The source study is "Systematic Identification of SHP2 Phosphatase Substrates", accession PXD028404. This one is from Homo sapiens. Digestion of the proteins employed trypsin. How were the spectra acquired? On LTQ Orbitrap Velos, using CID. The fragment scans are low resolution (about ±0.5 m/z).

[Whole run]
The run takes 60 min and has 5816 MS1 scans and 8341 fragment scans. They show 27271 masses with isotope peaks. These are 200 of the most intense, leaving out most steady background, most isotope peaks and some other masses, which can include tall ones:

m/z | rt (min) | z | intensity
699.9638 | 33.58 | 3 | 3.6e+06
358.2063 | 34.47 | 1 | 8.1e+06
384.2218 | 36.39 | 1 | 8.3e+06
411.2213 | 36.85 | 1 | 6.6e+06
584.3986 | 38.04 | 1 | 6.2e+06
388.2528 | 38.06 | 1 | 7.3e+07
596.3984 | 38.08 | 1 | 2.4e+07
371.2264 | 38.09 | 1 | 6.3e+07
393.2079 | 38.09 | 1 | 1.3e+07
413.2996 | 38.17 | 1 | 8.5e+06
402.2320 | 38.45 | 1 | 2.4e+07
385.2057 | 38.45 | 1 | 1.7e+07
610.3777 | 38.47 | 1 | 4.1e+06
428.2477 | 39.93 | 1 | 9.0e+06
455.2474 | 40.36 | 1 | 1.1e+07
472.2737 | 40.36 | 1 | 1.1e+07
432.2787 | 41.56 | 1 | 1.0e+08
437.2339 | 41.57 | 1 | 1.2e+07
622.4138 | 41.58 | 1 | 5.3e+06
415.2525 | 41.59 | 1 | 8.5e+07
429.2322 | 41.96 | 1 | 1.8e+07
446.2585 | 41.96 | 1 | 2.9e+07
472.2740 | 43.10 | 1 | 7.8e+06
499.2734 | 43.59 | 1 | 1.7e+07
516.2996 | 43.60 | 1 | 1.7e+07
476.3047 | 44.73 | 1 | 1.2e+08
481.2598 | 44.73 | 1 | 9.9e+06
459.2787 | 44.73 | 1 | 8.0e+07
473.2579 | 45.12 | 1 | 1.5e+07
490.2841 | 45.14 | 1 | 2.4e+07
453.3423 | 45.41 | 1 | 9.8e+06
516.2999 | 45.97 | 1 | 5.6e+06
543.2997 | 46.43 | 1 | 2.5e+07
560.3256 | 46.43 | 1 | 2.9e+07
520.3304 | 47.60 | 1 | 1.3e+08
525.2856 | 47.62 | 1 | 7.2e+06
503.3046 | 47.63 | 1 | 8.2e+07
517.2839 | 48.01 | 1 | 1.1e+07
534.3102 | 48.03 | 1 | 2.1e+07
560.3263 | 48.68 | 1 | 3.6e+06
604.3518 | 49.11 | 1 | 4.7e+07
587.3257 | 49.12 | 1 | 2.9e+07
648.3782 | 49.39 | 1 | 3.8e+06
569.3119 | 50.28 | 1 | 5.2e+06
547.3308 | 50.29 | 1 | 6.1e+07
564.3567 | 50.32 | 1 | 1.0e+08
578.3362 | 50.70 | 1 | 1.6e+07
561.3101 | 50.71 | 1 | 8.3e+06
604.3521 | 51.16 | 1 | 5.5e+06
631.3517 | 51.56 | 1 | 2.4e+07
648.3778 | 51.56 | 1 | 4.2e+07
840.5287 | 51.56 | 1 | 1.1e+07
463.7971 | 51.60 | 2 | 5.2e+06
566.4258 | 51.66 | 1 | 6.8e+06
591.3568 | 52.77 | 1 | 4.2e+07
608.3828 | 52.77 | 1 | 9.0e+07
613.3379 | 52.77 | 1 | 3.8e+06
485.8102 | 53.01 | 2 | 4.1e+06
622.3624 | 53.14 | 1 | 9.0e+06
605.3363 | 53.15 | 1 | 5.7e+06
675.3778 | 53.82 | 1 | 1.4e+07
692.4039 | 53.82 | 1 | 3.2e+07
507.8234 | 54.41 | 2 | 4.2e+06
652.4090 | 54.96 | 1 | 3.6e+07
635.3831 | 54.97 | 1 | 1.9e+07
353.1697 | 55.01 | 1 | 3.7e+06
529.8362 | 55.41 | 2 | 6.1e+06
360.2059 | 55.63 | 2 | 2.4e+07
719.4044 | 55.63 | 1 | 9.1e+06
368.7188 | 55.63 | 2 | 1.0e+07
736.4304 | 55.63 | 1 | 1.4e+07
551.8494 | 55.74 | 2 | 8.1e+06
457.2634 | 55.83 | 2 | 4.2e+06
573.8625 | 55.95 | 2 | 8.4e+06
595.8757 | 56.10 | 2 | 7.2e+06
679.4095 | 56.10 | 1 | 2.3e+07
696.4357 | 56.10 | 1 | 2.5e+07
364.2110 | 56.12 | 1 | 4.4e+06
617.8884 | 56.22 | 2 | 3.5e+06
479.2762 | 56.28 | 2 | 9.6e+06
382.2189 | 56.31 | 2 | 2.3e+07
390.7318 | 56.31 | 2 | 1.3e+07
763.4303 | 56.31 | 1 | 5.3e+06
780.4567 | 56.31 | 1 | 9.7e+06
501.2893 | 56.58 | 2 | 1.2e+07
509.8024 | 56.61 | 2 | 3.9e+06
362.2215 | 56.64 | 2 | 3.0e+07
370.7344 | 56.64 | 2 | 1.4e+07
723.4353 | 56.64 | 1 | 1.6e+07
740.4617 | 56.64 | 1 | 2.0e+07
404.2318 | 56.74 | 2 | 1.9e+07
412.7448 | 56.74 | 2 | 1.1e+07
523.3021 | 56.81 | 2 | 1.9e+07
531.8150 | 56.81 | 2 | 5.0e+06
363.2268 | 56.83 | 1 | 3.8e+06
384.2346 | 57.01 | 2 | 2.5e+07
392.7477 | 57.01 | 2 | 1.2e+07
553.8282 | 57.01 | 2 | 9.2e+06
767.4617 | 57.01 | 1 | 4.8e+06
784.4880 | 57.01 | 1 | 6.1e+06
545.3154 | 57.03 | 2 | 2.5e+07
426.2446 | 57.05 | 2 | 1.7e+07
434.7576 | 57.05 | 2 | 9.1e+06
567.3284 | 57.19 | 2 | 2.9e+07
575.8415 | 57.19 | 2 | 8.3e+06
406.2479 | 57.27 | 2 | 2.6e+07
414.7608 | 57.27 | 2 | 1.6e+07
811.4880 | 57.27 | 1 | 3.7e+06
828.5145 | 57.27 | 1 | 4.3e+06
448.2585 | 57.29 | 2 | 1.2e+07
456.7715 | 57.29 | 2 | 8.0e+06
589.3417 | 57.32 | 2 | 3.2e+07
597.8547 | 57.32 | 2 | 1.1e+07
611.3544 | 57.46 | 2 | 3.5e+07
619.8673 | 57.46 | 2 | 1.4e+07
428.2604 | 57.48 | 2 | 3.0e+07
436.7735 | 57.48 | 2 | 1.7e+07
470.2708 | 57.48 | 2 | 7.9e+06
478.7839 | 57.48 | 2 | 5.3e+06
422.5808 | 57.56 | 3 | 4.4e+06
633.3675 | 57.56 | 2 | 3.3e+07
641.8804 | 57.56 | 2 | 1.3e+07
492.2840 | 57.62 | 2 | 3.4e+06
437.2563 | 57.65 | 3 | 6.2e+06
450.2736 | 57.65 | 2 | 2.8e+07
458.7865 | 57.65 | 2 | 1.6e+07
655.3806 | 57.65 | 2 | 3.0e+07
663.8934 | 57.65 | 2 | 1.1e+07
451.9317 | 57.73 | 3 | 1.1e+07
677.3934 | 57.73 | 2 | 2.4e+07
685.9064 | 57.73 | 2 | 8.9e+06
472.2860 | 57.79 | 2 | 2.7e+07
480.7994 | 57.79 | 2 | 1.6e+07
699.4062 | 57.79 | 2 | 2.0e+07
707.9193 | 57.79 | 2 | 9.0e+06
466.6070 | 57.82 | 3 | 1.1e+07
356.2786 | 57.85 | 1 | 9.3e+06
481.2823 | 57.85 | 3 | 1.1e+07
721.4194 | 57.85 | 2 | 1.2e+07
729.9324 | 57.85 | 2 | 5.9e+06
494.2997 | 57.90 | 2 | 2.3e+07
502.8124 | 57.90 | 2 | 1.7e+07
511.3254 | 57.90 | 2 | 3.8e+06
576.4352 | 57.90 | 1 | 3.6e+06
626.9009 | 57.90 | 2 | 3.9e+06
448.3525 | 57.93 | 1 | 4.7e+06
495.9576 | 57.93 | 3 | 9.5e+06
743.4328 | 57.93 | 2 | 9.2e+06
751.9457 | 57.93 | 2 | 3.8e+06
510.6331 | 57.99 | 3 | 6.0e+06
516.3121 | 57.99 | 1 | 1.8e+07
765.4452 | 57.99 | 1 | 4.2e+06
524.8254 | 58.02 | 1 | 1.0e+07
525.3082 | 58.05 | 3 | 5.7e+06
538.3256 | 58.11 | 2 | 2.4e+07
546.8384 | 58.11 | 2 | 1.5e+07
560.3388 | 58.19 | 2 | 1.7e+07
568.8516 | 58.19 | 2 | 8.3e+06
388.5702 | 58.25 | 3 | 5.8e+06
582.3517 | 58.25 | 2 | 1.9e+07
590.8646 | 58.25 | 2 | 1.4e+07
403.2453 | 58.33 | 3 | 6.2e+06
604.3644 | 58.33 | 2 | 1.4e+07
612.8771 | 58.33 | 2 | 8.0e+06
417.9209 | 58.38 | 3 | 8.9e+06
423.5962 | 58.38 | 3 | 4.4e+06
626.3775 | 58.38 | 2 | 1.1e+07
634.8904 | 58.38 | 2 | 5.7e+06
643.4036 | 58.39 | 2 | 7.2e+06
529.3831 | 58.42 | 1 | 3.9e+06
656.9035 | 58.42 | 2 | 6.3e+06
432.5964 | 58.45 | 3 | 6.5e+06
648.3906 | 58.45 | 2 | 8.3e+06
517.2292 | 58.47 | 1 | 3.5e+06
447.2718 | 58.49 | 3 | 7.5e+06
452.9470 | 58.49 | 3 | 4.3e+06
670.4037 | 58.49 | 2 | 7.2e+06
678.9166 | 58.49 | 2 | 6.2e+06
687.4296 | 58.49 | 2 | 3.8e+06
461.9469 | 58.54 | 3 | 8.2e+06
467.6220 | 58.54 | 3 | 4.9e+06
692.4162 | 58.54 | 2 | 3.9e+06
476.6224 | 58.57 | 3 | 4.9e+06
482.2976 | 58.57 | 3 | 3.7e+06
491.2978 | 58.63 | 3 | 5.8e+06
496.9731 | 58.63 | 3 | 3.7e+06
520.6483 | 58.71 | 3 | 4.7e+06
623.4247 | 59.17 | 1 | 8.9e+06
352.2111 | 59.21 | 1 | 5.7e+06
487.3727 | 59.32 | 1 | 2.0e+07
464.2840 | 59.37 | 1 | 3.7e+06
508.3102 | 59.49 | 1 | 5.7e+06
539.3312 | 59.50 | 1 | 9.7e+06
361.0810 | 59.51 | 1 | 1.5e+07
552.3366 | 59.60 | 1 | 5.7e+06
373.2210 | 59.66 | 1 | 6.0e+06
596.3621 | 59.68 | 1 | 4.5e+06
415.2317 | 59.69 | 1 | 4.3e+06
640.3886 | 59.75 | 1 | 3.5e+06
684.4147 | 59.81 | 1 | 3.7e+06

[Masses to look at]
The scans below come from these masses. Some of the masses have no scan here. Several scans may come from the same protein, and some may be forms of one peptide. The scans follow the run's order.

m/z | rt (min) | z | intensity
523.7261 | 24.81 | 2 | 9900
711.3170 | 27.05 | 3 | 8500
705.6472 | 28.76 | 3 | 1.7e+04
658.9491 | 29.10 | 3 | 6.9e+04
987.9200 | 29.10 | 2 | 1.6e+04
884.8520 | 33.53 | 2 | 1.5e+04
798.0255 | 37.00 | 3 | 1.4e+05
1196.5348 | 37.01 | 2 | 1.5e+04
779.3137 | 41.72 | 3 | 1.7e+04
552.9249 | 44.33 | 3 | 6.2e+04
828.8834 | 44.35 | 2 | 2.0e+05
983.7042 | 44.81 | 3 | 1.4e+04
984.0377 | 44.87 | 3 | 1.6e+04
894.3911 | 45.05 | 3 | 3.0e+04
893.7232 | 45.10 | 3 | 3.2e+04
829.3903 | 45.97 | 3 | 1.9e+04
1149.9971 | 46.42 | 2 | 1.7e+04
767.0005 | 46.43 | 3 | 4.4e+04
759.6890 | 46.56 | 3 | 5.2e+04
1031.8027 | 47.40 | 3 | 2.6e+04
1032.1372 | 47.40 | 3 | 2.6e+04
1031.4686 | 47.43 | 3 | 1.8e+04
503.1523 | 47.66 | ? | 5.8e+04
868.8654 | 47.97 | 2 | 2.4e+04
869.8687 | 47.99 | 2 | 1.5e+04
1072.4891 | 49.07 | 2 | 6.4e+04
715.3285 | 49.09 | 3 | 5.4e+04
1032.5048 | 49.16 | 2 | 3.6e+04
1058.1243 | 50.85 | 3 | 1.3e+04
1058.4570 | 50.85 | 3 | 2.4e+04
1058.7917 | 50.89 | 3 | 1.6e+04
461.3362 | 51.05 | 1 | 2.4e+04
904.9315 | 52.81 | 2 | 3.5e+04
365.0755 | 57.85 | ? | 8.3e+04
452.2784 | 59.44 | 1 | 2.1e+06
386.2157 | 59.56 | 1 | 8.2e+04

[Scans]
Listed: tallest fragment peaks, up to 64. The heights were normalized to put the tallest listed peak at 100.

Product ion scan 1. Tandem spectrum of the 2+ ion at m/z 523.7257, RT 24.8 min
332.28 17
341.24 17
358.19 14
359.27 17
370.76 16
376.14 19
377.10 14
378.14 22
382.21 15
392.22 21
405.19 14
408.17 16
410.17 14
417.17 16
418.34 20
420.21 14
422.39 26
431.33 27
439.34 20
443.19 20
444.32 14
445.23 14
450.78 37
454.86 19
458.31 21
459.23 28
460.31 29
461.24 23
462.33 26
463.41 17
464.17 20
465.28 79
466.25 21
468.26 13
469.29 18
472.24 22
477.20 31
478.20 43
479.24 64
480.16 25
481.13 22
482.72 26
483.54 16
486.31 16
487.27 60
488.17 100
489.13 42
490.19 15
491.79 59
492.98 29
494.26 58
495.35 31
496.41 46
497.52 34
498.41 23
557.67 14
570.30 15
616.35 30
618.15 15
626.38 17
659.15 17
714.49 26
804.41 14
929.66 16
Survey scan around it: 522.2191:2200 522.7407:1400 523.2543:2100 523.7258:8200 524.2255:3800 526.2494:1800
Labelled peaks: no assignments
Assignment: none found

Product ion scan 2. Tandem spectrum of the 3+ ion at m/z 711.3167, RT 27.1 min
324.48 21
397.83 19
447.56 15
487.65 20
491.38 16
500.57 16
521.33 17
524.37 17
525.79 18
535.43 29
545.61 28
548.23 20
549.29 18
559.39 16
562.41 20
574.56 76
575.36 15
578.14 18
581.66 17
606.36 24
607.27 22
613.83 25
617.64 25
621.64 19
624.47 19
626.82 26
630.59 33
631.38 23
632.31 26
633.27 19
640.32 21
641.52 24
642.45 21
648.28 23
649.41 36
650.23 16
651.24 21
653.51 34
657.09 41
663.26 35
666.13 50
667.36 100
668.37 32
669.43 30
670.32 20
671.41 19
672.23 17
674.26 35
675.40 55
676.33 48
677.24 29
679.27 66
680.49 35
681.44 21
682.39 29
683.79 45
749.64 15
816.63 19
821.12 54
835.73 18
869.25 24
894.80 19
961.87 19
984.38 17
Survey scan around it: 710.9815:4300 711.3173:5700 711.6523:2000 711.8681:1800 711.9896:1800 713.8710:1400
Labelled peaks: {"574.56": "b8++", "606.36": "y5+", "663.26": "b5+", "821.12": "y7+ or b12++", "984.38": "y8+"}
Assignment: RLQHQQLY[+79.9663]YSQDDSNR with an M+1 precursor (65%)
Protein: Plakophilin-4 (PKP4, Q99569), if the peptide is right

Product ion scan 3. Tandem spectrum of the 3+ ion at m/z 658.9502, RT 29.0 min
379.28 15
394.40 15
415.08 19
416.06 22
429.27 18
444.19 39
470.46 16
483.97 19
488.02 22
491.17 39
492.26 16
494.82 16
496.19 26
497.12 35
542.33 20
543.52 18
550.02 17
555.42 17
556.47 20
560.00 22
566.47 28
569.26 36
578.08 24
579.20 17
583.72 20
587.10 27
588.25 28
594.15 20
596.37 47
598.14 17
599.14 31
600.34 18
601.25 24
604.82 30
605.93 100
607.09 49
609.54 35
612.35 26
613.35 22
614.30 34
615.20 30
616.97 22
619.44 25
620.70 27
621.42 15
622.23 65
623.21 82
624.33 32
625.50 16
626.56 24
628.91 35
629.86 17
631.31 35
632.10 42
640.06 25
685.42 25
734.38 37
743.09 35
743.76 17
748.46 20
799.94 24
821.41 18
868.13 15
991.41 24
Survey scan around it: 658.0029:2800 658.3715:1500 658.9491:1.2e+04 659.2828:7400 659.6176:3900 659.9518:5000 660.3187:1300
Labelled peaks: {"379.28": "b3+", "491.17": "y4+", "492.26": "y4+ 13C", "496.19": "b7++", "588.25": "y5-H2O+", "614.30": "y9++", "621.42": "b9++ or y14+++", "685.42": "b10++", "734.38": "y6+", "743.09": "b11++", "748.46": "b6+", "821.41": "y7+", "991.41": "b7+"}
Assignment: LQHQQLY[+79.9663]YSQDDSNR (90%) or LQHQQLYY[+79.9663]SQDDSNR (5%)
Protein: Plakophilin-4 (PKP4, Q99569)

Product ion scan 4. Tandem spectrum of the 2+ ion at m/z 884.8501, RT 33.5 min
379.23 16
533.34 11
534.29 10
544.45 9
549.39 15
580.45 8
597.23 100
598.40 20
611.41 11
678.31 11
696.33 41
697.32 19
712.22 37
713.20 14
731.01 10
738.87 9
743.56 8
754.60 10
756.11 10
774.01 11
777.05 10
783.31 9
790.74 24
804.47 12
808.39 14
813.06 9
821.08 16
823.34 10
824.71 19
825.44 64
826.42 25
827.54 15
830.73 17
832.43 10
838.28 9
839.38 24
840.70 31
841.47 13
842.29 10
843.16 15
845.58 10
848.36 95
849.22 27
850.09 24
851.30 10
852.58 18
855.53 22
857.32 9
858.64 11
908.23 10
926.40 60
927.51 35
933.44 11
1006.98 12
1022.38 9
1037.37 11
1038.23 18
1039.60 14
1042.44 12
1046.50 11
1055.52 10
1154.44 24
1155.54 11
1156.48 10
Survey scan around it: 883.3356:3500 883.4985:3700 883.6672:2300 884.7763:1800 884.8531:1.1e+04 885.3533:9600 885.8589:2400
Labelled peaks: {"597.23": "y5+", "598.40": "y5+ 13C", "678.31": "y6-H2O+", "696.33": "y6+", "697.32": "y6+ 13C", "712.22": "b5-H2O+", "825.44": "y7+", "826.42": "y7+ 13C", "843.16": "b6+", "926.40": "y8+", "927.51": "y8+ 13C", "1039.60": "y9+", "1154.44": "y10+ or b9-H2O+"}
Assignment: EQNY[+79.9663]DLTEVSESM[+15.9949]K (99%)
Protein: Protein ecdysoneless homolog (ECD, O95905)

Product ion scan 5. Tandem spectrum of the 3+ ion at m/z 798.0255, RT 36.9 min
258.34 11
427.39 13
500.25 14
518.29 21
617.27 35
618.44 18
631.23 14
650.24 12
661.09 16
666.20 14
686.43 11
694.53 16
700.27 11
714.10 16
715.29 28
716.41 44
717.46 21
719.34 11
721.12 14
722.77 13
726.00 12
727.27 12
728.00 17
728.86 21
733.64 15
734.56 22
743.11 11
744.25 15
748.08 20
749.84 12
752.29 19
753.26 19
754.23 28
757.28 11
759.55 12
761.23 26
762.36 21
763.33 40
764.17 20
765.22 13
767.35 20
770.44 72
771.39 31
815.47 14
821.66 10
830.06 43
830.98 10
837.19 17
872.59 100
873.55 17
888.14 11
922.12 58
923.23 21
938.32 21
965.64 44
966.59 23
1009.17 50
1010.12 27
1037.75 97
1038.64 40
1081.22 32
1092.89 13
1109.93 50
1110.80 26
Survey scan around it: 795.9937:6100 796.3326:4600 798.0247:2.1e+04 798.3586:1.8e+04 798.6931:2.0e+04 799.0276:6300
Labelled peaks: {"500.25": "y4-H2O+", "518.29": "y4+", "617.27": "y5+", "618.44": "y5+ 13C", "631.23": "b8-H2O+", "716.41": "y6+", "717.46": "y6+ 13C", "815.47": "y7+", "830.06": "b16-H2O++", "837.19": "y13++", "872.59": "y14++", "922.12": "y15++", "965.64": "y16++", "1009.17": "y17++", "1037.75": "y18++", "1081.22": "y19++", "1109.93": "y20++"}
Assignment: SSGSGSSVADERVDY[+79.9663]VVVDQQK (99%)
Protein: GRB2-associated-binding protein 1 (GAB1, Q13480)

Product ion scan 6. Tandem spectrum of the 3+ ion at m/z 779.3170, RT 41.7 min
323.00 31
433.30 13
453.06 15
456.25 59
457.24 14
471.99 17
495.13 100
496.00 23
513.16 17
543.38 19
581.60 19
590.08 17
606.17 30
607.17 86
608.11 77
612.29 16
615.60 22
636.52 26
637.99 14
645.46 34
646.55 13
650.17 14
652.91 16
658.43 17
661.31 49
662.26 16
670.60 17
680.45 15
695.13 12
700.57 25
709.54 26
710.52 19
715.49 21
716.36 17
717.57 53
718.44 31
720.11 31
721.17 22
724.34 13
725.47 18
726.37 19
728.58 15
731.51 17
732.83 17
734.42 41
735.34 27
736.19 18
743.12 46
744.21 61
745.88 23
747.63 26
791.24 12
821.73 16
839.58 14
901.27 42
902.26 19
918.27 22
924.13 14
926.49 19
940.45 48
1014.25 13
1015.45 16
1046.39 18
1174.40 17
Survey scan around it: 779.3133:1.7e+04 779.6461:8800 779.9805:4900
Labelled peaks: {"323.00": "b6++", "456.25": "y4+", "457.24": "y4+ 13C", "543.38": "y5+", "581.60": "y9++", "645.46": "y10++", "652.91": "b11-H2O++", "658.43": "y6+", "709.54": "y11++ or b12-H2O++", "791.24": "b7+", "901.27": "y7+", "902.26": "y7+ 13C", "1014.25": "y8+"}
Assignment: HGMNGFFQQQM[+15.9949]IY[+79.9663]DSPPSR (85%)
Protein: GRB2-associated-binding protein 1 (GAB1, Q13480)

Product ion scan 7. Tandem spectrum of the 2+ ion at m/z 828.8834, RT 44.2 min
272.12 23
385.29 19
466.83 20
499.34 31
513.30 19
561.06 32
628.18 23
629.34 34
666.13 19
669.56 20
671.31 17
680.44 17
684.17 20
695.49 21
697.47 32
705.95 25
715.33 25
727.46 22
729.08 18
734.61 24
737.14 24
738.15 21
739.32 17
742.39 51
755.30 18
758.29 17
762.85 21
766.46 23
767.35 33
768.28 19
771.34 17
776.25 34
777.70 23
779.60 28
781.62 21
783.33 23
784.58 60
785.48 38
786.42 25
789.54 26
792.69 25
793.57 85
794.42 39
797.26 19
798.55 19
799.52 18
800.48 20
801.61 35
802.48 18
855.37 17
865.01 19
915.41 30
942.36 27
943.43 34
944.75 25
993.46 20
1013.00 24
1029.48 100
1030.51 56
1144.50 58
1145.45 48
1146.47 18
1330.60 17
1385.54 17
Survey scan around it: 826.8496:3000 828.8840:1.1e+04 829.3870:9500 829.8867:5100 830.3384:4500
Labelled peaks: {"272.12": "y2+", "385.29": "y3+", "499.34": "y4+", "513.30": "b6+", "628.18": "b7+", "715.33": "b8+", "742.39": "y5+", "793.57": "y14++", "855.37": "y6+", "915.41": "b10+", "942.36": "y7+", "1029.48": "y8+", "1030.51": "y8+ 13C", "1144.50": "y9+", "1145.45": "y9+ 13C", "1330.60": "y11+", "1385.54": "b13+"}
Assignment: APSASVDSSLY[+79.9663]NLPR (99%)
Protein: GRB2-associated-binding protein 1 (GAB1, Q13480)

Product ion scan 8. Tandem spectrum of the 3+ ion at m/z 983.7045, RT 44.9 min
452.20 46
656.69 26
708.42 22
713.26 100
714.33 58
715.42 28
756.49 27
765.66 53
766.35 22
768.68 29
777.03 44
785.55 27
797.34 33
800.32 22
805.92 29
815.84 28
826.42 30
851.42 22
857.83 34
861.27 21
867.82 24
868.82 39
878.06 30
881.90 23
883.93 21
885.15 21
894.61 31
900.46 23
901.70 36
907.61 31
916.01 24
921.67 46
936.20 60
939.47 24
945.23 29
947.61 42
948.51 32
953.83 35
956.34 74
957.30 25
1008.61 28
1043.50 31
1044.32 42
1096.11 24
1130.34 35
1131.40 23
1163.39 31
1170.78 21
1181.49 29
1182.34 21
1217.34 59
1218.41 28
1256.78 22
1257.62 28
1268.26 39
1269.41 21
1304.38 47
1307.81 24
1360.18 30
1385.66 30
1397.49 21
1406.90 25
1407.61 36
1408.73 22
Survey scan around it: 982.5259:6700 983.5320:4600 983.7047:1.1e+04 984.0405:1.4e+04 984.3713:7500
Labelled peaks: {"452.20": "y4+", "713.26": "y7+", "714.33": "y7+ 13C", "777.03": "y14++", "861.27": "b17-H3PO4++ or b9-H3PO4+", "953.83": "b18++", "956.34": "y8+", "957.30": "y8+ 13C", "1043.50": "y9+", "1130.34": "y10+", "1131.40": "y10+ 13C", "1163.39": "b11+", "1217.34": "y11+", "1218.41": "y11+ 13C", "1304.38": "y12+", "1397.49": "b13+"}
Assignment: RGS[+79.9663]FDATGSGFSM[+15.9949]TFSSSSY[+79.9663]SSSGYGR (35%) or RGSFDATGSGFS[+79.9663]M[+15.9949]TFSSSSY[+79.9663]SSSGYGR (20%) or RGSFDATGS[+79.9663]GFSM[+15.9949]TFSSSSY[+79.9663]SSSGYGR (10%) or RGSFDAT[+79.9663]GSGFSM[+15.9949]TFSSSSY[+79.9663]SSSGYGR (10%)
Protein: Plectin (PLEC, Q15149), if the peptide is right

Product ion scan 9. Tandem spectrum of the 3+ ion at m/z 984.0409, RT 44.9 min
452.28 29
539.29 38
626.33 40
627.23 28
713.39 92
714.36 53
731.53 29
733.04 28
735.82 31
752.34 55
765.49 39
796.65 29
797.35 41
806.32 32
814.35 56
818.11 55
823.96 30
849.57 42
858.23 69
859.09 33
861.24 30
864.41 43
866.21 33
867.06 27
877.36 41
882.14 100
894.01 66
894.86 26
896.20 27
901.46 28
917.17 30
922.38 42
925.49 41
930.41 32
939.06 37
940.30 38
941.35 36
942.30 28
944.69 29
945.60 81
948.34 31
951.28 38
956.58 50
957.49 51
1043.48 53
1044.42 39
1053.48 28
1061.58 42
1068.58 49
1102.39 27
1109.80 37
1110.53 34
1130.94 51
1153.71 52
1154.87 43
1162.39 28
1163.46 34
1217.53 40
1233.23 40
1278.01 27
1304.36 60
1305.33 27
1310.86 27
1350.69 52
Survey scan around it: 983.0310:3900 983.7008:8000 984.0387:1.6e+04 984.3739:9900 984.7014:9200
Labelled peaks: {"452.28": "y4+", "539.29": "y5+", "626.33": "y6+", "713.39": "y7+", "797.35": "b7-H2O+", "818.11": "b16-H3PO4++", "894.01": "y16++", "901.46": "b17-H2O++", "951.28": "precursor-H3PO4+++", "1043.48": "y9+", "1044.42": "y9+ 13C", "1162.39": "b21++", "1163.46": "b11+", "1217.53": "y11+", "1278.01": "b24++", "1310.86": "b25-H3PO4++"}
Assignment: RGS[+79.9663]FDATGSGFSM[+15.9949]TFSSSSY[+79.9663]SSSGYGR with an M+1 precursor (45%) or RGSFDATGS[+79.9663]GFSM[+15.9949]TFSSSSY[+79.9663]SSSGYGR with an M+1 precursor (25%) or RGSFDAT[+79.9663]GSGFSM[+15.9949]TFSSSSY[+79.9663]SSSGYGR with an M+1 precursor (15%) or RGSFDATGSGFS[+79.9663]M[+15.9949]TFSSSSY[+79.9663]SSSGYGR with an M+1 precursor (5%)
Protein: Plectin (PLEC, Q15149)

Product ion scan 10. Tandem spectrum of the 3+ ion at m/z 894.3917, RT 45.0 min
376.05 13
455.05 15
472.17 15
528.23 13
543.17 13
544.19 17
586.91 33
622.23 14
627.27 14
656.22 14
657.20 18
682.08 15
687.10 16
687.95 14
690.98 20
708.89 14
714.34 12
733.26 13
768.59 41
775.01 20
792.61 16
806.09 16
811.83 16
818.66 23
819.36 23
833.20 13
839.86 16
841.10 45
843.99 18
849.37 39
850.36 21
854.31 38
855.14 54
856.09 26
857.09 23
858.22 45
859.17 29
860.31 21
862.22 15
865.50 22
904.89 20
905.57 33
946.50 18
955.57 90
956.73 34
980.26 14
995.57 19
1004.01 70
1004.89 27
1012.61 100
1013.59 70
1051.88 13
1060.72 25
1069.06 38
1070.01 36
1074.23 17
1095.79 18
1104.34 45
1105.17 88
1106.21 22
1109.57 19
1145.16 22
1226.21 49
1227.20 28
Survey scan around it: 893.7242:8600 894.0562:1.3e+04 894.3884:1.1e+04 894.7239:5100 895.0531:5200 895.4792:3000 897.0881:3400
Labelled peaks: {"455.05": "b3-NH3+", "472.17": "b3+", "528.23": "y3-H2O+", "543.17": "b4+", "586.91": "y8++", "656.22": "b5+", "687.10": "y10++", "768.59": "y11++", "819.36": "y12++", "854.31": "y13++", "904.89": "y14++", "955.57": "y15++", "1012.61": "y16++", "1069.06": "y17++", "1104.34": "y18++", "1226.21": "y19++"}
Assignment: NNY[+79.9663]ALNTTATYAEPYRPIQY[+79.9663]R with an M+2 precursor (40%) or NNY[+79.9663]ALNTTATYAEPY[+79.9663]RPIQYR with an M+2 precursor (40%) or NN[+0.9840]Y[+79.9663]ALNTTATYAEPYRPIQY[+79.9663]R with an M+1 precursor (10%) or N[+0.9840]NY[+79.9663]ALNTTATYAEPYRPIQY[+79.9663]R with an M+1 precursor (5%)
Protein: Plakophilin-4 (PKP4, Q99569)

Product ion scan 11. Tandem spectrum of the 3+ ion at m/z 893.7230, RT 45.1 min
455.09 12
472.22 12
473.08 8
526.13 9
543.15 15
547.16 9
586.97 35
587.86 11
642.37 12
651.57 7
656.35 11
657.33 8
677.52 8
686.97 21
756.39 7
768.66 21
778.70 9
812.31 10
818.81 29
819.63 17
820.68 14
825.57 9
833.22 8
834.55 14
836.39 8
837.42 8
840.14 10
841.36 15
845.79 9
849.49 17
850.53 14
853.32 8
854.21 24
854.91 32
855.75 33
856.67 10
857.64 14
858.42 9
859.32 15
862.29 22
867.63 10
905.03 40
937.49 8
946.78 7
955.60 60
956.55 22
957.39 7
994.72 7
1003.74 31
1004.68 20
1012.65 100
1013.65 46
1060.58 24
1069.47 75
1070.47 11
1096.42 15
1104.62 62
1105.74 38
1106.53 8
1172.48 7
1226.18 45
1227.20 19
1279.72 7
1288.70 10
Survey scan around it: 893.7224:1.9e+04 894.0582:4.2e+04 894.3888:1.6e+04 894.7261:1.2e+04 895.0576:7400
Labelled peaks: {"455.09": "b3-NH3+", "472.22": "b3+", "526.13": "b4-NH3+", "543.15": "b4+", "586.97": "y8++", "651.57": "y9++", "656.35": "b5+", "686.97": "y10++", "756.39": "y5+", "768.66": "y11++", "818.81": "y12++", "853.32": "b7-H2O+", "854.21": "y13++ or b7-NH3+", "855.75": "y20+++", "905.03": "y14++", "955.60": "y15++", "1012.65": "y16++", "1069.47": "y17++", "1104.62": "y18++", "1172.48": "y8+", "1226.18": "y19++"}
Assignment: NNY[+79.9663]ALNTTATYAEPYRPIQY[+79.9663]R (80%) or NNY[+79.9663]ALNTTATYAEPY[+79.9663]RPIQYR (15%)
Protein: Plakophilin-4 (PKP4, Q99569)

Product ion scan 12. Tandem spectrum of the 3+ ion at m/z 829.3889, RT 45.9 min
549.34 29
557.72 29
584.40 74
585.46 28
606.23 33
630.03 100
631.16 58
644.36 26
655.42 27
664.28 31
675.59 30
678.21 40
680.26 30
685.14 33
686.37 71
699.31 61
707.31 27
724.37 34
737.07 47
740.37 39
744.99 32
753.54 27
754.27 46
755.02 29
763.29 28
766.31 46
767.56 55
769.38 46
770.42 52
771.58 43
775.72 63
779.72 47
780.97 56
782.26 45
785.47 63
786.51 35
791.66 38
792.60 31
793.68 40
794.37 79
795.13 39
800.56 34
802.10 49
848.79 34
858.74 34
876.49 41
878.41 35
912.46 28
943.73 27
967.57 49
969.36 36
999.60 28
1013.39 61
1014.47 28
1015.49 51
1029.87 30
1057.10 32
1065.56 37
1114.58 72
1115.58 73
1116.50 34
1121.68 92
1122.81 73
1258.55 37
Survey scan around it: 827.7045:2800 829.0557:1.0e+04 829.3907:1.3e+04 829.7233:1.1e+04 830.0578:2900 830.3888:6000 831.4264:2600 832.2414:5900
Labelled peaks: {"557.72": "y9++", "584.40": "y5+ or b5+", "630.03": "b11++", "686.37": "b12++", "699.31": "y6+", "737.07": "b13++", "753.54": "y7-NH3+", "770.42": "y7+", "779.72": "y13++", "858.74": "b14++", "1013.39": "y8+", "1014.47": "y8+ 13C", "1114.58": "y9+", "1121.68": "b19++", "1258.55": "b11+"}
Assignment: NAREITQDTNDITY[+79.9663]ADLNLPK with an M+1 precursor (60%) or N[+0.9840]AREITQDTNDITY[+79.9663]ADLNLPK (20%) or NAREITQDTN[+0.9840]DITY[+79.9663]ADLNLPK (10%)
Protein: Tyrosine-protein phosphatase non-receptor type substrate 1 (SIRPA, P78324)

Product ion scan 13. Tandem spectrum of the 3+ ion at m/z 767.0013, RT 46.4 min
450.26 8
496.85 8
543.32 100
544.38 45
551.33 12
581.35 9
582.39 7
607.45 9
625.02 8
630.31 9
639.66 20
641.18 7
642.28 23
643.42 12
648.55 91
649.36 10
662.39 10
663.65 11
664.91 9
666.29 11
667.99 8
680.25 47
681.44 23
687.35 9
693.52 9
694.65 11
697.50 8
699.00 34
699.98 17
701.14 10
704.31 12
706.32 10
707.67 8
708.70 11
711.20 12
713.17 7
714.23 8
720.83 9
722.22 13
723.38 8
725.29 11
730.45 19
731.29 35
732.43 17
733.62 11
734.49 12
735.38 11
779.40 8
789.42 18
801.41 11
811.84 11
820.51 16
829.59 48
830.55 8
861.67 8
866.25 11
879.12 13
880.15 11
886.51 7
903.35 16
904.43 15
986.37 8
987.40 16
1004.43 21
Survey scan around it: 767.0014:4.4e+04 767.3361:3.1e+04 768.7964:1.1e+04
Labelled peaks: {"450.26": "y3+", "543.32": "b4+", "544.38": "b4+ 13C", "551.33": "y4+", "642.28": "b5+", "643.42": "b5+ 13C", "648.55": "y12++", "680.25": "y5+", "681.44": "y5+ 13C", "699.00": "y13++", "779.40": "y6+", "789.42": "b6+", "829.59": "y15++", "879.12": "y16++", "903.35": "b7+", "986.37": "b8-H2O+", "987.40": "b8-NH3+", "1004.43": "b8+"}
Assignment: GELY[+79.9663]VFNTPSGTSSVETQM[+15.9949]R (99%)
Protein: GRB2-associated-binding protein 1 (GAB1, Q13480)

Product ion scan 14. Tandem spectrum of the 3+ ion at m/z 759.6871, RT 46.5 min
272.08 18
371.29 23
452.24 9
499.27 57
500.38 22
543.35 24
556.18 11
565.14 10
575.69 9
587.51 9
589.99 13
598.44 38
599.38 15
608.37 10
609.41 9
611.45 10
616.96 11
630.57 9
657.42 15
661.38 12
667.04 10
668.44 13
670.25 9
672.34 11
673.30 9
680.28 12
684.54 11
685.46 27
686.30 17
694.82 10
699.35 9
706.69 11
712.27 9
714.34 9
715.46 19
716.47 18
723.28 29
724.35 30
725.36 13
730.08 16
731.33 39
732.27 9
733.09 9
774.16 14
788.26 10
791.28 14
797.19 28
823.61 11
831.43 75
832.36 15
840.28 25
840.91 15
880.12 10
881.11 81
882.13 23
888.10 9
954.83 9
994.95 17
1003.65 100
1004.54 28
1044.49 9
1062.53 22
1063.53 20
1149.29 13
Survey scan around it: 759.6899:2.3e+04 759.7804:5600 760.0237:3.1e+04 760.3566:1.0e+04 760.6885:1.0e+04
Labelled peaks: {"272.08": "y2+", "371.29": "y3+", "499.27": "y4+", "500.38": "y4+ 13C", "598.44": "y5+", "599.38": "y5+ 13C", "608.37": "y10++", "685.46": "y6+", "714.34": "b7-NH3+", "731.33": "b7+", "732.27": "b7+ 13C", "774.16": "y13++", "797.19": "b14++", "831.43": "b15-H2O++", "840.28": "b15++", "881.11": "b16-H2O++", "1003.65": "b18++", "1062.53": "b10+"}
Assignment: [-17.0265]-QPAPKPEPSFS[+79.9663]EYASVQVPR (85%) or [-17.0265]-QPAPKPEPSFSEY[+79.9663]ASVQVPR (10%)
Protein: Tyrosine-protein phosphatase non-receptor type substrate 1 (SIRPA, P78324)

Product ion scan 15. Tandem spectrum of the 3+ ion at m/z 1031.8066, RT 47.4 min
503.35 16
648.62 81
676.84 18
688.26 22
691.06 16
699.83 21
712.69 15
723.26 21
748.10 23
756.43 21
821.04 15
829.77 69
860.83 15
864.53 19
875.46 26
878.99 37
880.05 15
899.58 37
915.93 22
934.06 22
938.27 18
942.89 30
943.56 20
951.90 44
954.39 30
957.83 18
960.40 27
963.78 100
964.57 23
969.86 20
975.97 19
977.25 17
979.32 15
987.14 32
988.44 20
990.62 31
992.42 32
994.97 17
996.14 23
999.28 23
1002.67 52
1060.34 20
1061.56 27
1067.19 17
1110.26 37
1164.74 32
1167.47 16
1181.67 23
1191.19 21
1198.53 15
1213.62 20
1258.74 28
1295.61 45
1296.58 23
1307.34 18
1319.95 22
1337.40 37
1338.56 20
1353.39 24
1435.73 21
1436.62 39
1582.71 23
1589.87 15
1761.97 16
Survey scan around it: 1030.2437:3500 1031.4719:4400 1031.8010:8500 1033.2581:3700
Labelled peaks: {"648.62": "y12++", "688.26": "b7+", "829.77": "y15++", "878.99": "y16++", "899.58": "b17++", "960.40": "y17++", "1060.34": "b11+", "1061.56": "b21-H2O++", "1110.26": "y20++", "1167.47": "y21++", "1198.53": "y11+", "1258.74": "y23-H2O++", "1295.61": "y12+", "1296.58": "y12+ 13C", "1435.73": "b14+", "1582.71": "b15+"}
Assignment: VSPSSTEADGELYVFNTPSGTSSVETQM[+15.9949]R with an M+1 precursor (75%)
Protein: GRB2-associated-binding protein 1 (GAB1, Q13480), if the peptide is right

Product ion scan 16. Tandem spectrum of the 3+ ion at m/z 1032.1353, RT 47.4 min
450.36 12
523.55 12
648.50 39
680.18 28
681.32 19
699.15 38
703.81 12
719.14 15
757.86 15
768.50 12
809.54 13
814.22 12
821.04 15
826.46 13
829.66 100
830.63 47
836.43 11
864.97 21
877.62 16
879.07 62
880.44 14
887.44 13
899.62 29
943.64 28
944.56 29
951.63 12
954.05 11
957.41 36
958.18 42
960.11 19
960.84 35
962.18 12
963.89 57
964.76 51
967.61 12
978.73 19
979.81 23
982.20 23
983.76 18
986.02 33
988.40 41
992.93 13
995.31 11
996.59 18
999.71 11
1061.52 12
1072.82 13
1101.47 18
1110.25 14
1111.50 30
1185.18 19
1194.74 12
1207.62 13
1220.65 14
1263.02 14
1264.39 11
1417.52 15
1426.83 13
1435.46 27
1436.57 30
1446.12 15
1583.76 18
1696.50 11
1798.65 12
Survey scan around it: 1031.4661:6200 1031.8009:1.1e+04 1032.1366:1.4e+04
Labelled peaks: {"450.36": "y3+", "648.50": "y12++", "680.18": "y5+", "699.15": "y13++", "829.66": "y15++", "879.07": "y16++", "960.84": "y17++", "1101.47": "y20-H2O++", "1110.25": "y20++", "1111.50": "y10+", "1207.62": "b24++", "1263.02": "b25-H2O++", "1417.52": "b14-H2O+", "1435.46": "b14+", "1436.57": "b14+ 13C", "1798.65": "b17+"}
Assignment: VSPSSTEADGELYVFN[+0.9840]TPSGTSSVETQM[+15.9949]R with an M+1 precursor (70%) or VSPSSTEADGELYVFNTPSGTSSVETQM[+15.9949]R with an M+2 precursor (5%)
Protein: GRB2-associated-binding protein 1 (GAB1, Q13480), if the peptide is right

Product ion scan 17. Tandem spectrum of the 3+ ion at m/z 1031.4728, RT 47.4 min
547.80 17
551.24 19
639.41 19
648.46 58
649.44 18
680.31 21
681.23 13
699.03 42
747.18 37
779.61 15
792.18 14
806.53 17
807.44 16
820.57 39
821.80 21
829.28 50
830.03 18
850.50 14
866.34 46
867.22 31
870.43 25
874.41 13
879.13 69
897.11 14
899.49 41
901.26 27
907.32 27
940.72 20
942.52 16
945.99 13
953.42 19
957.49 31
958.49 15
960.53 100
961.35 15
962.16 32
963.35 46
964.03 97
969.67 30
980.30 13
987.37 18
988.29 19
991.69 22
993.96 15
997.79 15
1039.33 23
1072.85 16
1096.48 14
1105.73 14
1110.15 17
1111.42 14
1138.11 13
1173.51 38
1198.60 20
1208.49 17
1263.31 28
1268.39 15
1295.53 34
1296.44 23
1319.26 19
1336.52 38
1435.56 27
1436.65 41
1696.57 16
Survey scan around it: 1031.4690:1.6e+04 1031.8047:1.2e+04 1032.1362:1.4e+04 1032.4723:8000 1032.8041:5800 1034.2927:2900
Against scan 13, the neutral mass is about 793.41 Da heavier. Recurring here: that scan's y4+, y5+, y12++, y13++, y15++ and y16++. Moved by the same mass: that scan's b4+ to 1336.52 (b13+ here), b5+ to 1435.56 (b14+ here), b7+ to 1696.57 (b16+ here).
Labelled peaks: {"551.24": "y4+", "648.46": "y12++", "680.31": "y5+", "699.03": "y13++", "829.28": "y15++", "866.34": "y7+", "867.22": "y7+ 13C", "874.41": "b9+", "879.13": "y16++", "899.49": "b17++", "953.42": "y8+", "960.53": "y17++", "991.69": "b19++", "1110.15": "y20++", "1111.42": "y10+", "1173.51": "b12+", "1295.53": "y12+", "1296.44": "y12+ 13C", "1336.52": "b13+", "1435.56": "b14+", "1696.57": "b16+"}
Assignment: VSPSSTEADGELYVFNTPSGTSSVETQM[+15.9949]R (90%)
Protein: GRB2-associated-binding protein 1 (GAB1, Q13480)

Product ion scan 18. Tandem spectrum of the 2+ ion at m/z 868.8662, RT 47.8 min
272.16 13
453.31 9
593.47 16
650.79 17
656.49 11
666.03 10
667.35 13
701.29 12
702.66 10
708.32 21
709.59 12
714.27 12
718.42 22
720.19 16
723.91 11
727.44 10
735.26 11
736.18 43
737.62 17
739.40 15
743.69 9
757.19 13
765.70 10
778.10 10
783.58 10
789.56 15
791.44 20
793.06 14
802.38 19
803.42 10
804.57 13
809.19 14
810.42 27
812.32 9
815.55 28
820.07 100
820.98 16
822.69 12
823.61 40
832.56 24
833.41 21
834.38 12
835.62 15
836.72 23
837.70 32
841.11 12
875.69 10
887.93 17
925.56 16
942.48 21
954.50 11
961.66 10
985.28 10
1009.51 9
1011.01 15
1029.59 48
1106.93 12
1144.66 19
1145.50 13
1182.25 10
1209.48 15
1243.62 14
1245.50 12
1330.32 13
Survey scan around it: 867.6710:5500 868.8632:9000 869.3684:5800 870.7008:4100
Compared with scan 7, the neutral mass is about 79.97 Da heavier. The peaks in common include scan 7's y2+, y7+, y8+ and y9+. Moved by the same mass: scan 7's b6+ to 593.47, b7+ to 708.32.
Labelled peaks: {"272.16": "y2+", "593.47": "b6+", "666.03": "y11++", "708.32": "b7+", "736.18": "y13-H3PO4++", "820.07": "precursor-H3PO4++", "837.70": "y6-H2O+", "925.56": "y7-NH3+", "942.48": "y7+", "1029.59": "y8+", "1144.66": "y9+", "1145.50": "y9+ 13C", "1243.62": "y10+"}
Assignment: APS[+79.9663]ASVDSSLY[+79.9663]NLPR (70%) or APSAS[+79.9663]VDSSLY[+79.9663]NLPR (20%) or APS[+79.9663]ASVDSS[+79.9663]LYNLPR (5%)
Protein: GRB2-associated-binding protein 1 (GAB1, Q13480)

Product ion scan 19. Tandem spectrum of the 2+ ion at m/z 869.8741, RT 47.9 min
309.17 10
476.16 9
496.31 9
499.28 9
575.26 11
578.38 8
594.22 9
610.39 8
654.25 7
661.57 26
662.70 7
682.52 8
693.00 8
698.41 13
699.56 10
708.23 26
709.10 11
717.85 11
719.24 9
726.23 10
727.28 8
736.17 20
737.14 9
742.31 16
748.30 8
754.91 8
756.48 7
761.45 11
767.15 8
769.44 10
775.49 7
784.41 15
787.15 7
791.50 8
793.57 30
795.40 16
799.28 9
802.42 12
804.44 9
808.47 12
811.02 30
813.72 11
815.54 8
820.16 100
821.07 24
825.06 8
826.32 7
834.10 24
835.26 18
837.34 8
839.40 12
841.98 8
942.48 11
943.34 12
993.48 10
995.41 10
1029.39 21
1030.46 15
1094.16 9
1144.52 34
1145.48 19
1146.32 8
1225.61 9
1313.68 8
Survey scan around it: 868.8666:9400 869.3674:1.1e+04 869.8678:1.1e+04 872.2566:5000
Labelled peaks: {"309.17": "b4-H3PO4+", "476.16": "b5-H2O+", "499.28": "y4+", "575.26": "b6-H2O+", "708.23": "b7+", "709.10": "b7+ 13C", "742.31": "y5+", "784.41": "b9-H3PO4+ or y14-H3PO4++", "795.40": "b8+", "820.16": "precursor-H3PO4++", "837.34": "y6-H2O+", "942.48": "y7+", "995.41": "b10+", "1029.39": "y8+", "1030.46": "y8+ 13C", "1144.52": "y9+", "1145.48": "y9+ 13C", "1313.68": "y11-NH3+"}
Assignment: APS[+79.9663]ASVDSSLY[+79.9663]NLPR with an M+2 precursor (50%) or APSAS[+79.9663]VDSSLY[+79.9663]NLPR with an M+2 precursor (30%) or APS[+79.9663]ASVDSS[+79.9663]LYNLPR with an M+2 precursor (5%)
Protein: GRB2-associated-binding protein 1 (GAB1, Q13480)

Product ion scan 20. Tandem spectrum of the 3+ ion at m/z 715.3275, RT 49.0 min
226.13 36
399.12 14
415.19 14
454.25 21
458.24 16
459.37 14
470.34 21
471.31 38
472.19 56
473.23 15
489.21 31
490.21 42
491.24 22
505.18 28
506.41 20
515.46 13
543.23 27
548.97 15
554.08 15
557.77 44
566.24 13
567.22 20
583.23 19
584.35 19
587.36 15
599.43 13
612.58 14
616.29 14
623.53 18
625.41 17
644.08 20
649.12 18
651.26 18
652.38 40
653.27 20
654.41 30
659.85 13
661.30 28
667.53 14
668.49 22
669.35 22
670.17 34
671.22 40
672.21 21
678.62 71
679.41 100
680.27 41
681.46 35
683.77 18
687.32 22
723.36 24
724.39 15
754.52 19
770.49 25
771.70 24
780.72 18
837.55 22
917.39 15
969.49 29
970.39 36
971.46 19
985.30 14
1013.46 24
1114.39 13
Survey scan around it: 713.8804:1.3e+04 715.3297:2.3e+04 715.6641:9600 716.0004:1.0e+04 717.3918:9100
Labelled peaks: {"226.13": "y2-H2O+", "454.25": "b4-H2O+ or y4-NH3+", "471.31": "y4+", "472.19": "b4+", "473.23": "b4+ 13C", "557.77": "y9++", "566.24": "b10++ or y5-H2O+", "587.36": "b5+", "723.36": "b12++", "770.49": "y7+", "780.72": "b13++", "917.39": "b8+", "1013.46": "y8+", "1114.39": "y9+"}
Assignment: EITQDTNDITY[+79.9663]ADLNLPK (98%)
Protein: Tyrosine-protein phosphatase non-receptor type substrate 1 (SIRPA, P78324)

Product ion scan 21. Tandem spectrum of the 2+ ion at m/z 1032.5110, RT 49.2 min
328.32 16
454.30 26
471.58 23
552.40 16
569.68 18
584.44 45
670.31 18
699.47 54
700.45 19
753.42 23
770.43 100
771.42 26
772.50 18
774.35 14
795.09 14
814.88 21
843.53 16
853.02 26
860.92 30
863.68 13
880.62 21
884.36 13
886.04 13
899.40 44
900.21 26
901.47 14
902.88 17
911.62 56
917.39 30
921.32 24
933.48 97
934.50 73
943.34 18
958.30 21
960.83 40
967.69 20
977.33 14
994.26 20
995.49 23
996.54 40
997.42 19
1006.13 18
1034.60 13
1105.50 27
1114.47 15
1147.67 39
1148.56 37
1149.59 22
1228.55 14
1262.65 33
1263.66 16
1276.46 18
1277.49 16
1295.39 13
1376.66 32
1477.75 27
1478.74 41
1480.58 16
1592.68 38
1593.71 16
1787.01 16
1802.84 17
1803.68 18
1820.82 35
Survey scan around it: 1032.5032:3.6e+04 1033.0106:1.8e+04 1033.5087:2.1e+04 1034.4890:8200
Relative to scan 20, this peptide measures about 79.95 Da lighter. Shared peaks include scan 20's b8+ and y7+. Moved by the same mass: that scan's y8+ to 933.48, y9+ to 1034.60.
Labelled peaks: {"454.30": "y4-NH3+ or b4-H2O+", "584.44": "y5+", "670.31": "b6-H2O+", "699.47": "y6+", "700.45": "y6+ 13C", "753.42": "y7-NH3+", "770.43": "y7+", "771.42": "y7+ 13C", "774.35": "a7+", "860.92": "y15++", "899.40": "b8-H2O+", "900.21": "b8-H2O+ 13C", "911.62": "y16++", "917.39": "b8+", "933.48": "y8+", "934.50": "y8+ 13C", "1034.60": "y9+", "1114.47": "b10-NH3+", "1147.67": "y10+", "1262.65": "y11+", "1263.66": "y11+ 13C", "1276.46": "b11-H2O+", "1376.66": "y12+", "1477.75": "y13+", "1480.58": "b13+", "1592.68": "y14+", "1802.84": "b16-H2O+", "1803.68": "b16-H2O+ 13C", "1820.82": "b16+"}
Assignment: EITQDTNDITYADLNLPK (99%)
Protein: Tyrosine-protein phosphatase non-receptor type substrate 1 (SIRPA, P78324)

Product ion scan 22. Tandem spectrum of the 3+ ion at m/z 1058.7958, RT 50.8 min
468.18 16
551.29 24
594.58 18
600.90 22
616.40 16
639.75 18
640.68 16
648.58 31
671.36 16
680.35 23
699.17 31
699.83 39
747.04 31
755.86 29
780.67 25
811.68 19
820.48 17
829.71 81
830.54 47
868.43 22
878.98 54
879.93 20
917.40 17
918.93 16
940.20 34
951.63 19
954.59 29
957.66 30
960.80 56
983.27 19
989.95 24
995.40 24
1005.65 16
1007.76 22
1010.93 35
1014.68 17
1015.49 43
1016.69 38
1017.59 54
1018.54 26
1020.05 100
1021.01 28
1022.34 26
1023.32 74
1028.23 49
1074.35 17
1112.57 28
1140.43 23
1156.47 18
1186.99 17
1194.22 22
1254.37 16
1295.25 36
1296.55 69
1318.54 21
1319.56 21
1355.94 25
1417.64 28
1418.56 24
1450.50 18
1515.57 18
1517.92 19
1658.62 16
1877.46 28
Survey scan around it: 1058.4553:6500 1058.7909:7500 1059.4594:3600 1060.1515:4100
Labelled peaks: {"755.86": "y14++", "829.71": "y15++", "878.98": "y16++", "960.80": "y17++", "1007.76": "y18-H2O++", "1010.93": "b20-H3PO4++ or b10+", "1022.34": "b19-H2O++", "1295.25": "y12+", "1450.50": "b28-H3PO4++", "1877.46": "b17+"}
Assignment: VS[+79.9663]PSSTEADGELYVFNTPSGTSSVETQM[+15.9949]R with an M+2 precursor (25%) or VS[+79.9663]PSSTEADGELYVFN[+0.9840]TPSGTSSVETQM[+15.9949]R with an M+1 precursor (20%) or VS[+79.9663]PSSTEADGELYVFNTPSGTSSVETQ[+0.9840]M[+15.9949]R with an M+1 precursor (15%) or VSPSST[+79.9663]EADGELYVFNTPSGTSSVETQM[+15.9949]R with an M+2 precursor (10%)
Protein: GRB2-associated-binding protein 1 (GAB1, Q13480), if the peptide is right

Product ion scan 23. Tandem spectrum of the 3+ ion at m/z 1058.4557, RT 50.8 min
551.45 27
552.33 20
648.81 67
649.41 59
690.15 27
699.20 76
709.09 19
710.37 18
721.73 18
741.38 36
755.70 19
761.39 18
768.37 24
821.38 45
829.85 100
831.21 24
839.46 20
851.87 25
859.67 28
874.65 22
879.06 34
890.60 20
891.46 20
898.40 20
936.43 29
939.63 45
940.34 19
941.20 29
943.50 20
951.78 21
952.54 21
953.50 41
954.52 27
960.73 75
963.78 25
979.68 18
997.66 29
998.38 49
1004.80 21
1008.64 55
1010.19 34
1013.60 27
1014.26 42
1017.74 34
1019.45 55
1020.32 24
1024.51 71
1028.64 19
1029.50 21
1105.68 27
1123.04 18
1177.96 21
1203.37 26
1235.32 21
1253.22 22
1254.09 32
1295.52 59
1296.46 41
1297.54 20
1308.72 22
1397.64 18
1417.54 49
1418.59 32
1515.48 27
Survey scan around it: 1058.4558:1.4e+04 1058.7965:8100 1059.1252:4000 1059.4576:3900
Labelled peaks: {"648.81": "y12++", "741.38": "b8-H3PO4+", "768.37": "b7+", "829.85": "y15++", "839.46": "b8+", "890.60": "b17-H3PO4++", "936.43": "y8-H2O+ or b9-H2O+", "939.63": "b17++", "960.73": "y17++", "1017.74": "y18++", "1397.64": "y13+", "1515.48": "b14+"}
Assignment: VSPSST[+79.9663]EADGELYVFNTPSGTSSVETQ[+0.9840]M[+15.9949]R (35%) or VS[+79.9663]PSSTEADGELYVFNTPSGTSSVETQM[+15.9949]R with an M+1 precursor (30%) or VSPSS[+79.9663]TEADGELYVFNTPSGTSSVETQM[+15.9949]R with an M+1 precursor (10%) or VSPS[+79.9663]STEADGELYVFNTPSGTSSVETQM[+15.9949]R with an M+1 precursor (5%)
Protein: GRB2-associated-binding protein 1 (GAB1, Q13480)

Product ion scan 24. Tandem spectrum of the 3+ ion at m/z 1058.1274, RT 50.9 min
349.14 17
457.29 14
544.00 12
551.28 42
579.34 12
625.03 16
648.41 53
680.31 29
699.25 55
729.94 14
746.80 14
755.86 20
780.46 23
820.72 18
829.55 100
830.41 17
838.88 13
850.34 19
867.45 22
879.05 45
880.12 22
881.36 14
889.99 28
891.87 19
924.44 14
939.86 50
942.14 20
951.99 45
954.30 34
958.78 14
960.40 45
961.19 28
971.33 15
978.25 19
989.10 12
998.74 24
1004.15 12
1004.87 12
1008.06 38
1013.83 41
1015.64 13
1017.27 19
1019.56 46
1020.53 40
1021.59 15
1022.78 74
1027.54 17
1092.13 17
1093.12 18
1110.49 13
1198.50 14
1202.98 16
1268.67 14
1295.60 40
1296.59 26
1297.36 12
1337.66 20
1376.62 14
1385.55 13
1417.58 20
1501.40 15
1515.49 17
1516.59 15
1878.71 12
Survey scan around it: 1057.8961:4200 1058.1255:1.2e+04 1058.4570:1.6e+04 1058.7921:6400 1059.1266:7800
Against scan 17, the neutral mass is about 79.96 Da heavier. Recurring here: scan 17's y4+, y5+, y12+, y12++, y13++, y15++, y16++ and y17++. Moved by the same mass, divided by the ion's charge: scan 17's b9+ to 954.30, b14+ to 1515.49, b17++ to 939.86.
Labelled peaks: {"551.28": "y4+", "648.41": "y12++", "680.31": "y5+", "699.25": "y13++", "746.80": "y14-H2O++", "755.86": "y14++", "829.55": "y15++", "879.05": "y16++", "939.86": "b17++", "954.30": "b9+", "960.40": "y17++", "1008.06": "y18-H2O++", "1017.27": "y18++", "1022.78": "b19-H2O++", "1110.49": "b21++ or y20++", "1198.50": "y11+", "1202.98": "y22++", "1295.60": "y12+", "1296.59": "y12+ 13C", "1515.49": "b14+", "1516.59": "b14+ 13C"}
Assignment: VS[+79.9663]PSSTEADGELYVFNTPSGTSSVETQM[+15.9949]R (55%) or VSPSS[+79.9663]TEADGELYVFNTPSGTSSVETQM[+15.9949]R (15%) or VSPS[+79.9663]STEADGELYVFNTPSGTSSVETQM[+15.9949]R (15%)
Protein: GRB2-associated-binding protein 1 (GAB1, Q13480)

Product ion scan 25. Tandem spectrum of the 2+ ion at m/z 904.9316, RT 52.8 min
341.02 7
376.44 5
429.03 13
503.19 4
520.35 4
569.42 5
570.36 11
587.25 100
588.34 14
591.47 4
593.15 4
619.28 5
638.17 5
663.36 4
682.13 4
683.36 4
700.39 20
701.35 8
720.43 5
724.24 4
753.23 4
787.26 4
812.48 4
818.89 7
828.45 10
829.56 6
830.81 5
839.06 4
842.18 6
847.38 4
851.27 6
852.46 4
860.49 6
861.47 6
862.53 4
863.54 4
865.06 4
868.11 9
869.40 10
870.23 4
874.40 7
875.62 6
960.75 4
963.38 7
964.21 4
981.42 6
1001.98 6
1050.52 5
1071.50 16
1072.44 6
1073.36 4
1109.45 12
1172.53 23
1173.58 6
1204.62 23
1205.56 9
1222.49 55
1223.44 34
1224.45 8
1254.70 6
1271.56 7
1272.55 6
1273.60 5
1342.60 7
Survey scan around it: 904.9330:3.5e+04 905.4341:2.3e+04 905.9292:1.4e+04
Labelled peaks: {"520.35": "b5-H2O+", "570.36": "y5-NH3+", "587.25": "y5+", "588.34": "y5+ 13C", "619.28": "b6-H2O+", "683.36": "y6-NH3+", "700.39": "y6+", "701.35": "y6+ 13C", "720.43": "b7-H2O+", "818.89": "y13++", "828.45": "y7+", "829.56": "y7+ 13C", "869.40": "y14++", "963.38": "b8-H2O+", "964.21": "b8-H2O+ 13C", "981.42": "b8+", "1071.50": "y8+", "1072.44": "y8+ 13C", "1109.45": "b9+", "1172.53": "y9+", "1173.58": "y9+ 13C", "1204.62": "b10-H2O+", "1205.56": "b10-H2O+ 13C", "1222.49": "b10+", "1223.44": "b10+ 13C", "1271.56": "y10+", "1272.55": "y10+ 13C", "1342.60": "y11+"}
Assignment: ATFFAVTY[+79.9663]QIPNTQK (98%)
Protein: Uncharacterized protein KIAA1671 (KIAA1671, Q9BY89)

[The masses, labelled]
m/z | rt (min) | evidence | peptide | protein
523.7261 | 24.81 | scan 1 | unlabelled | -
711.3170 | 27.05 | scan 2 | RLQHQQLY[+79.9663]YSQDDSNR with an M+1 precursor (uncertain) | PKP4, if the peptide is right
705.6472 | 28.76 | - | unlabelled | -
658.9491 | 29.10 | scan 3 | LQHQQLY[+79.9663]YSQDDSNR (site uncertain) | PKP4
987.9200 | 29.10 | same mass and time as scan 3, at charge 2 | LQHQQLY[+79.9663]YSQDDSNR (site uncertain) | PKP4
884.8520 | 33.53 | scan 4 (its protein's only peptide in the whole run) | EQNY[+79.9663]DLTEVSESM[+15.9949]K | ECD (rests on one peptide)
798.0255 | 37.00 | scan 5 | SSGSGSSVADERVDY[+79.9663]VVVDQQK | GAB1
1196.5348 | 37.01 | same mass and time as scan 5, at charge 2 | SSGSGSSVADERVDY[+79.9663]VVVDQQK | GAB1
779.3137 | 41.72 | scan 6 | HGMNGFFQQQM[+15.9949]IY[+79.9663]DSPPSR | GAB1
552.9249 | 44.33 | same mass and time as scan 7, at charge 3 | APSASVDSSLY[+79.9663]NLPR | GAB1
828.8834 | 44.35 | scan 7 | APSASVDSSLY[+79.9663]NLPR | GAB1
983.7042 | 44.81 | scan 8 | RGS[+79.9663]FDATGSGFSM[+15.9949]TFSSSSY[+79.9663]SSSGYGR (only a guess) | PLEC, if the peptide is right
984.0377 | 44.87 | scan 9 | RGS[+79.9663]FDATGSGFSM[+15.9949]TFSSSSY[+79.9663]SSSGYGR with an M+1 precursor (site uncertain) | PLEC
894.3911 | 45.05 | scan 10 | NNY[+79.9663]ALNTTATYAEPYRPIQY[+79.9663]R with an M+2 precursor (modification uncertain) | PKP4
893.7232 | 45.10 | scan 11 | NNY[+79.9663]ALNTTATYAEPYRPIQY[+79.9663]R (site uncertain) | PKP4
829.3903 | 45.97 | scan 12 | NAREITQDTNDITY[+79.9663]ADLNLPK with an M+1 precursor (uncertain) | SIRPA
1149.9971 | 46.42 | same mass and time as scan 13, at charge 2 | GELY[+79.9663]VFNTPSGTSSVETQM[+15.9949]R | GAB1
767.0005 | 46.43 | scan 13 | GELY[+79.9663]VFNTPSGTSSVETQM[+15.9949]R | GAB1
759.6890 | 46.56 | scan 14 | [-17.0265]-QPAPKPEPSFS[+79.9663]EYASVQVPR (site uncertain) | SIRPA
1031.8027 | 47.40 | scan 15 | VSPSSTEADGELYVFNTPSGTSSVETQM[+15.9949]R with an M+1 precursor (uncertain) | GAB1, if the peptide is right
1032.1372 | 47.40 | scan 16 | VSPSSTEADGELYVFN[+0.9840]TPSGTSSVETQM[+15.9949]R with an M+1 precursor (uncertain) | GAB1, if the peptide is right
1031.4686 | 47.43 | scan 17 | VSPSSTEADGELYVFNTPSGTSSVETQM[+15.9949]R | GAB1
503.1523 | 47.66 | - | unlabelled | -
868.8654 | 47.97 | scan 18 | APS[+79.9663]ASVDSSLY[+79.9663]NLPR (site uncertain) | GAB1
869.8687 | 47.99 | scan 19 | APS[+79.9663]ASVDSSLY[+79.9663]NLPR with an M+2 precursor (site uncertain) | GAB1
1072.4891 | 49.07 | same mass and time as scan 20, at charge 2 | EITQDTNDITY[+79.9663]ADLNLPK | SIRPA
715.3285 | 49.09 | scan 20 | EITQDTNDITY[+79.9663]ADLNLPK | SIRPA
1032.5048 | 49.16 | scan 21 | EITQDTNDITYADLNLPK | SIRPA
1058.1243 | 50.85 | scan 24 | VS[+79.9663]PSSTEADGELYVFNTPSGTSSVETQM[+15.9949]R (site uncertain) | GAB1
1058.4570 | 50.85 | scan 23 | VSPSST[+79.9663]EADGELYVFNTPSGTSSVETQ[+0.9840]M[+15.9949]R (modification uncertain) | GAB1
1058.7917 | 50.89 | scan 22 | VS[+79.9663]PSSTEADGELYVFNTPSGTSSVETQM[+15.9949]R with an M+2 precursor (only a guess) | GAB1, if the peptide is right
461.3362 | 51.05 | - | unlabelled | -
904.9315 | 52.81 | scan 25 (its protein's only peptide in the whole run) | ATFFAVTY[+79.9663]QIPNTQK | KIAA1671 (rests on one peptide)
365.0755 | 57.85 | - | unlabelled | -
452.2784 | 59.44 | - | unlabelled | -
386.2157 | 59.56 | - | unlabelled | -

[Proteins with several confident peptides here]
- Scans 3, 10 and 11: 2 peptides of Plakophilin-4 (PKP4, Q99569). These scans cover residues 468-488 and 1109-1123 of its 1192 residues. Scan 2 may belong here too.
- Scans 5, 6, 7, 13, 17, 18, 19, 23 and 24: 5 peptides of GRB2-associated-binding protein 1 (GAB1, Q13480). These scans cover residues 230-263, 273-301 and 645-666 of its 694 residues. Scans 15, 16 and 22 may belong here too.
- Scans 12, 14, 20 and 21: 3 peptides of Tyrosine-protein phosphatase non-receptor type substrate 1 (SIRPA, P78324). These scans cover residues 416-436 and 484-503 of its 504 residues.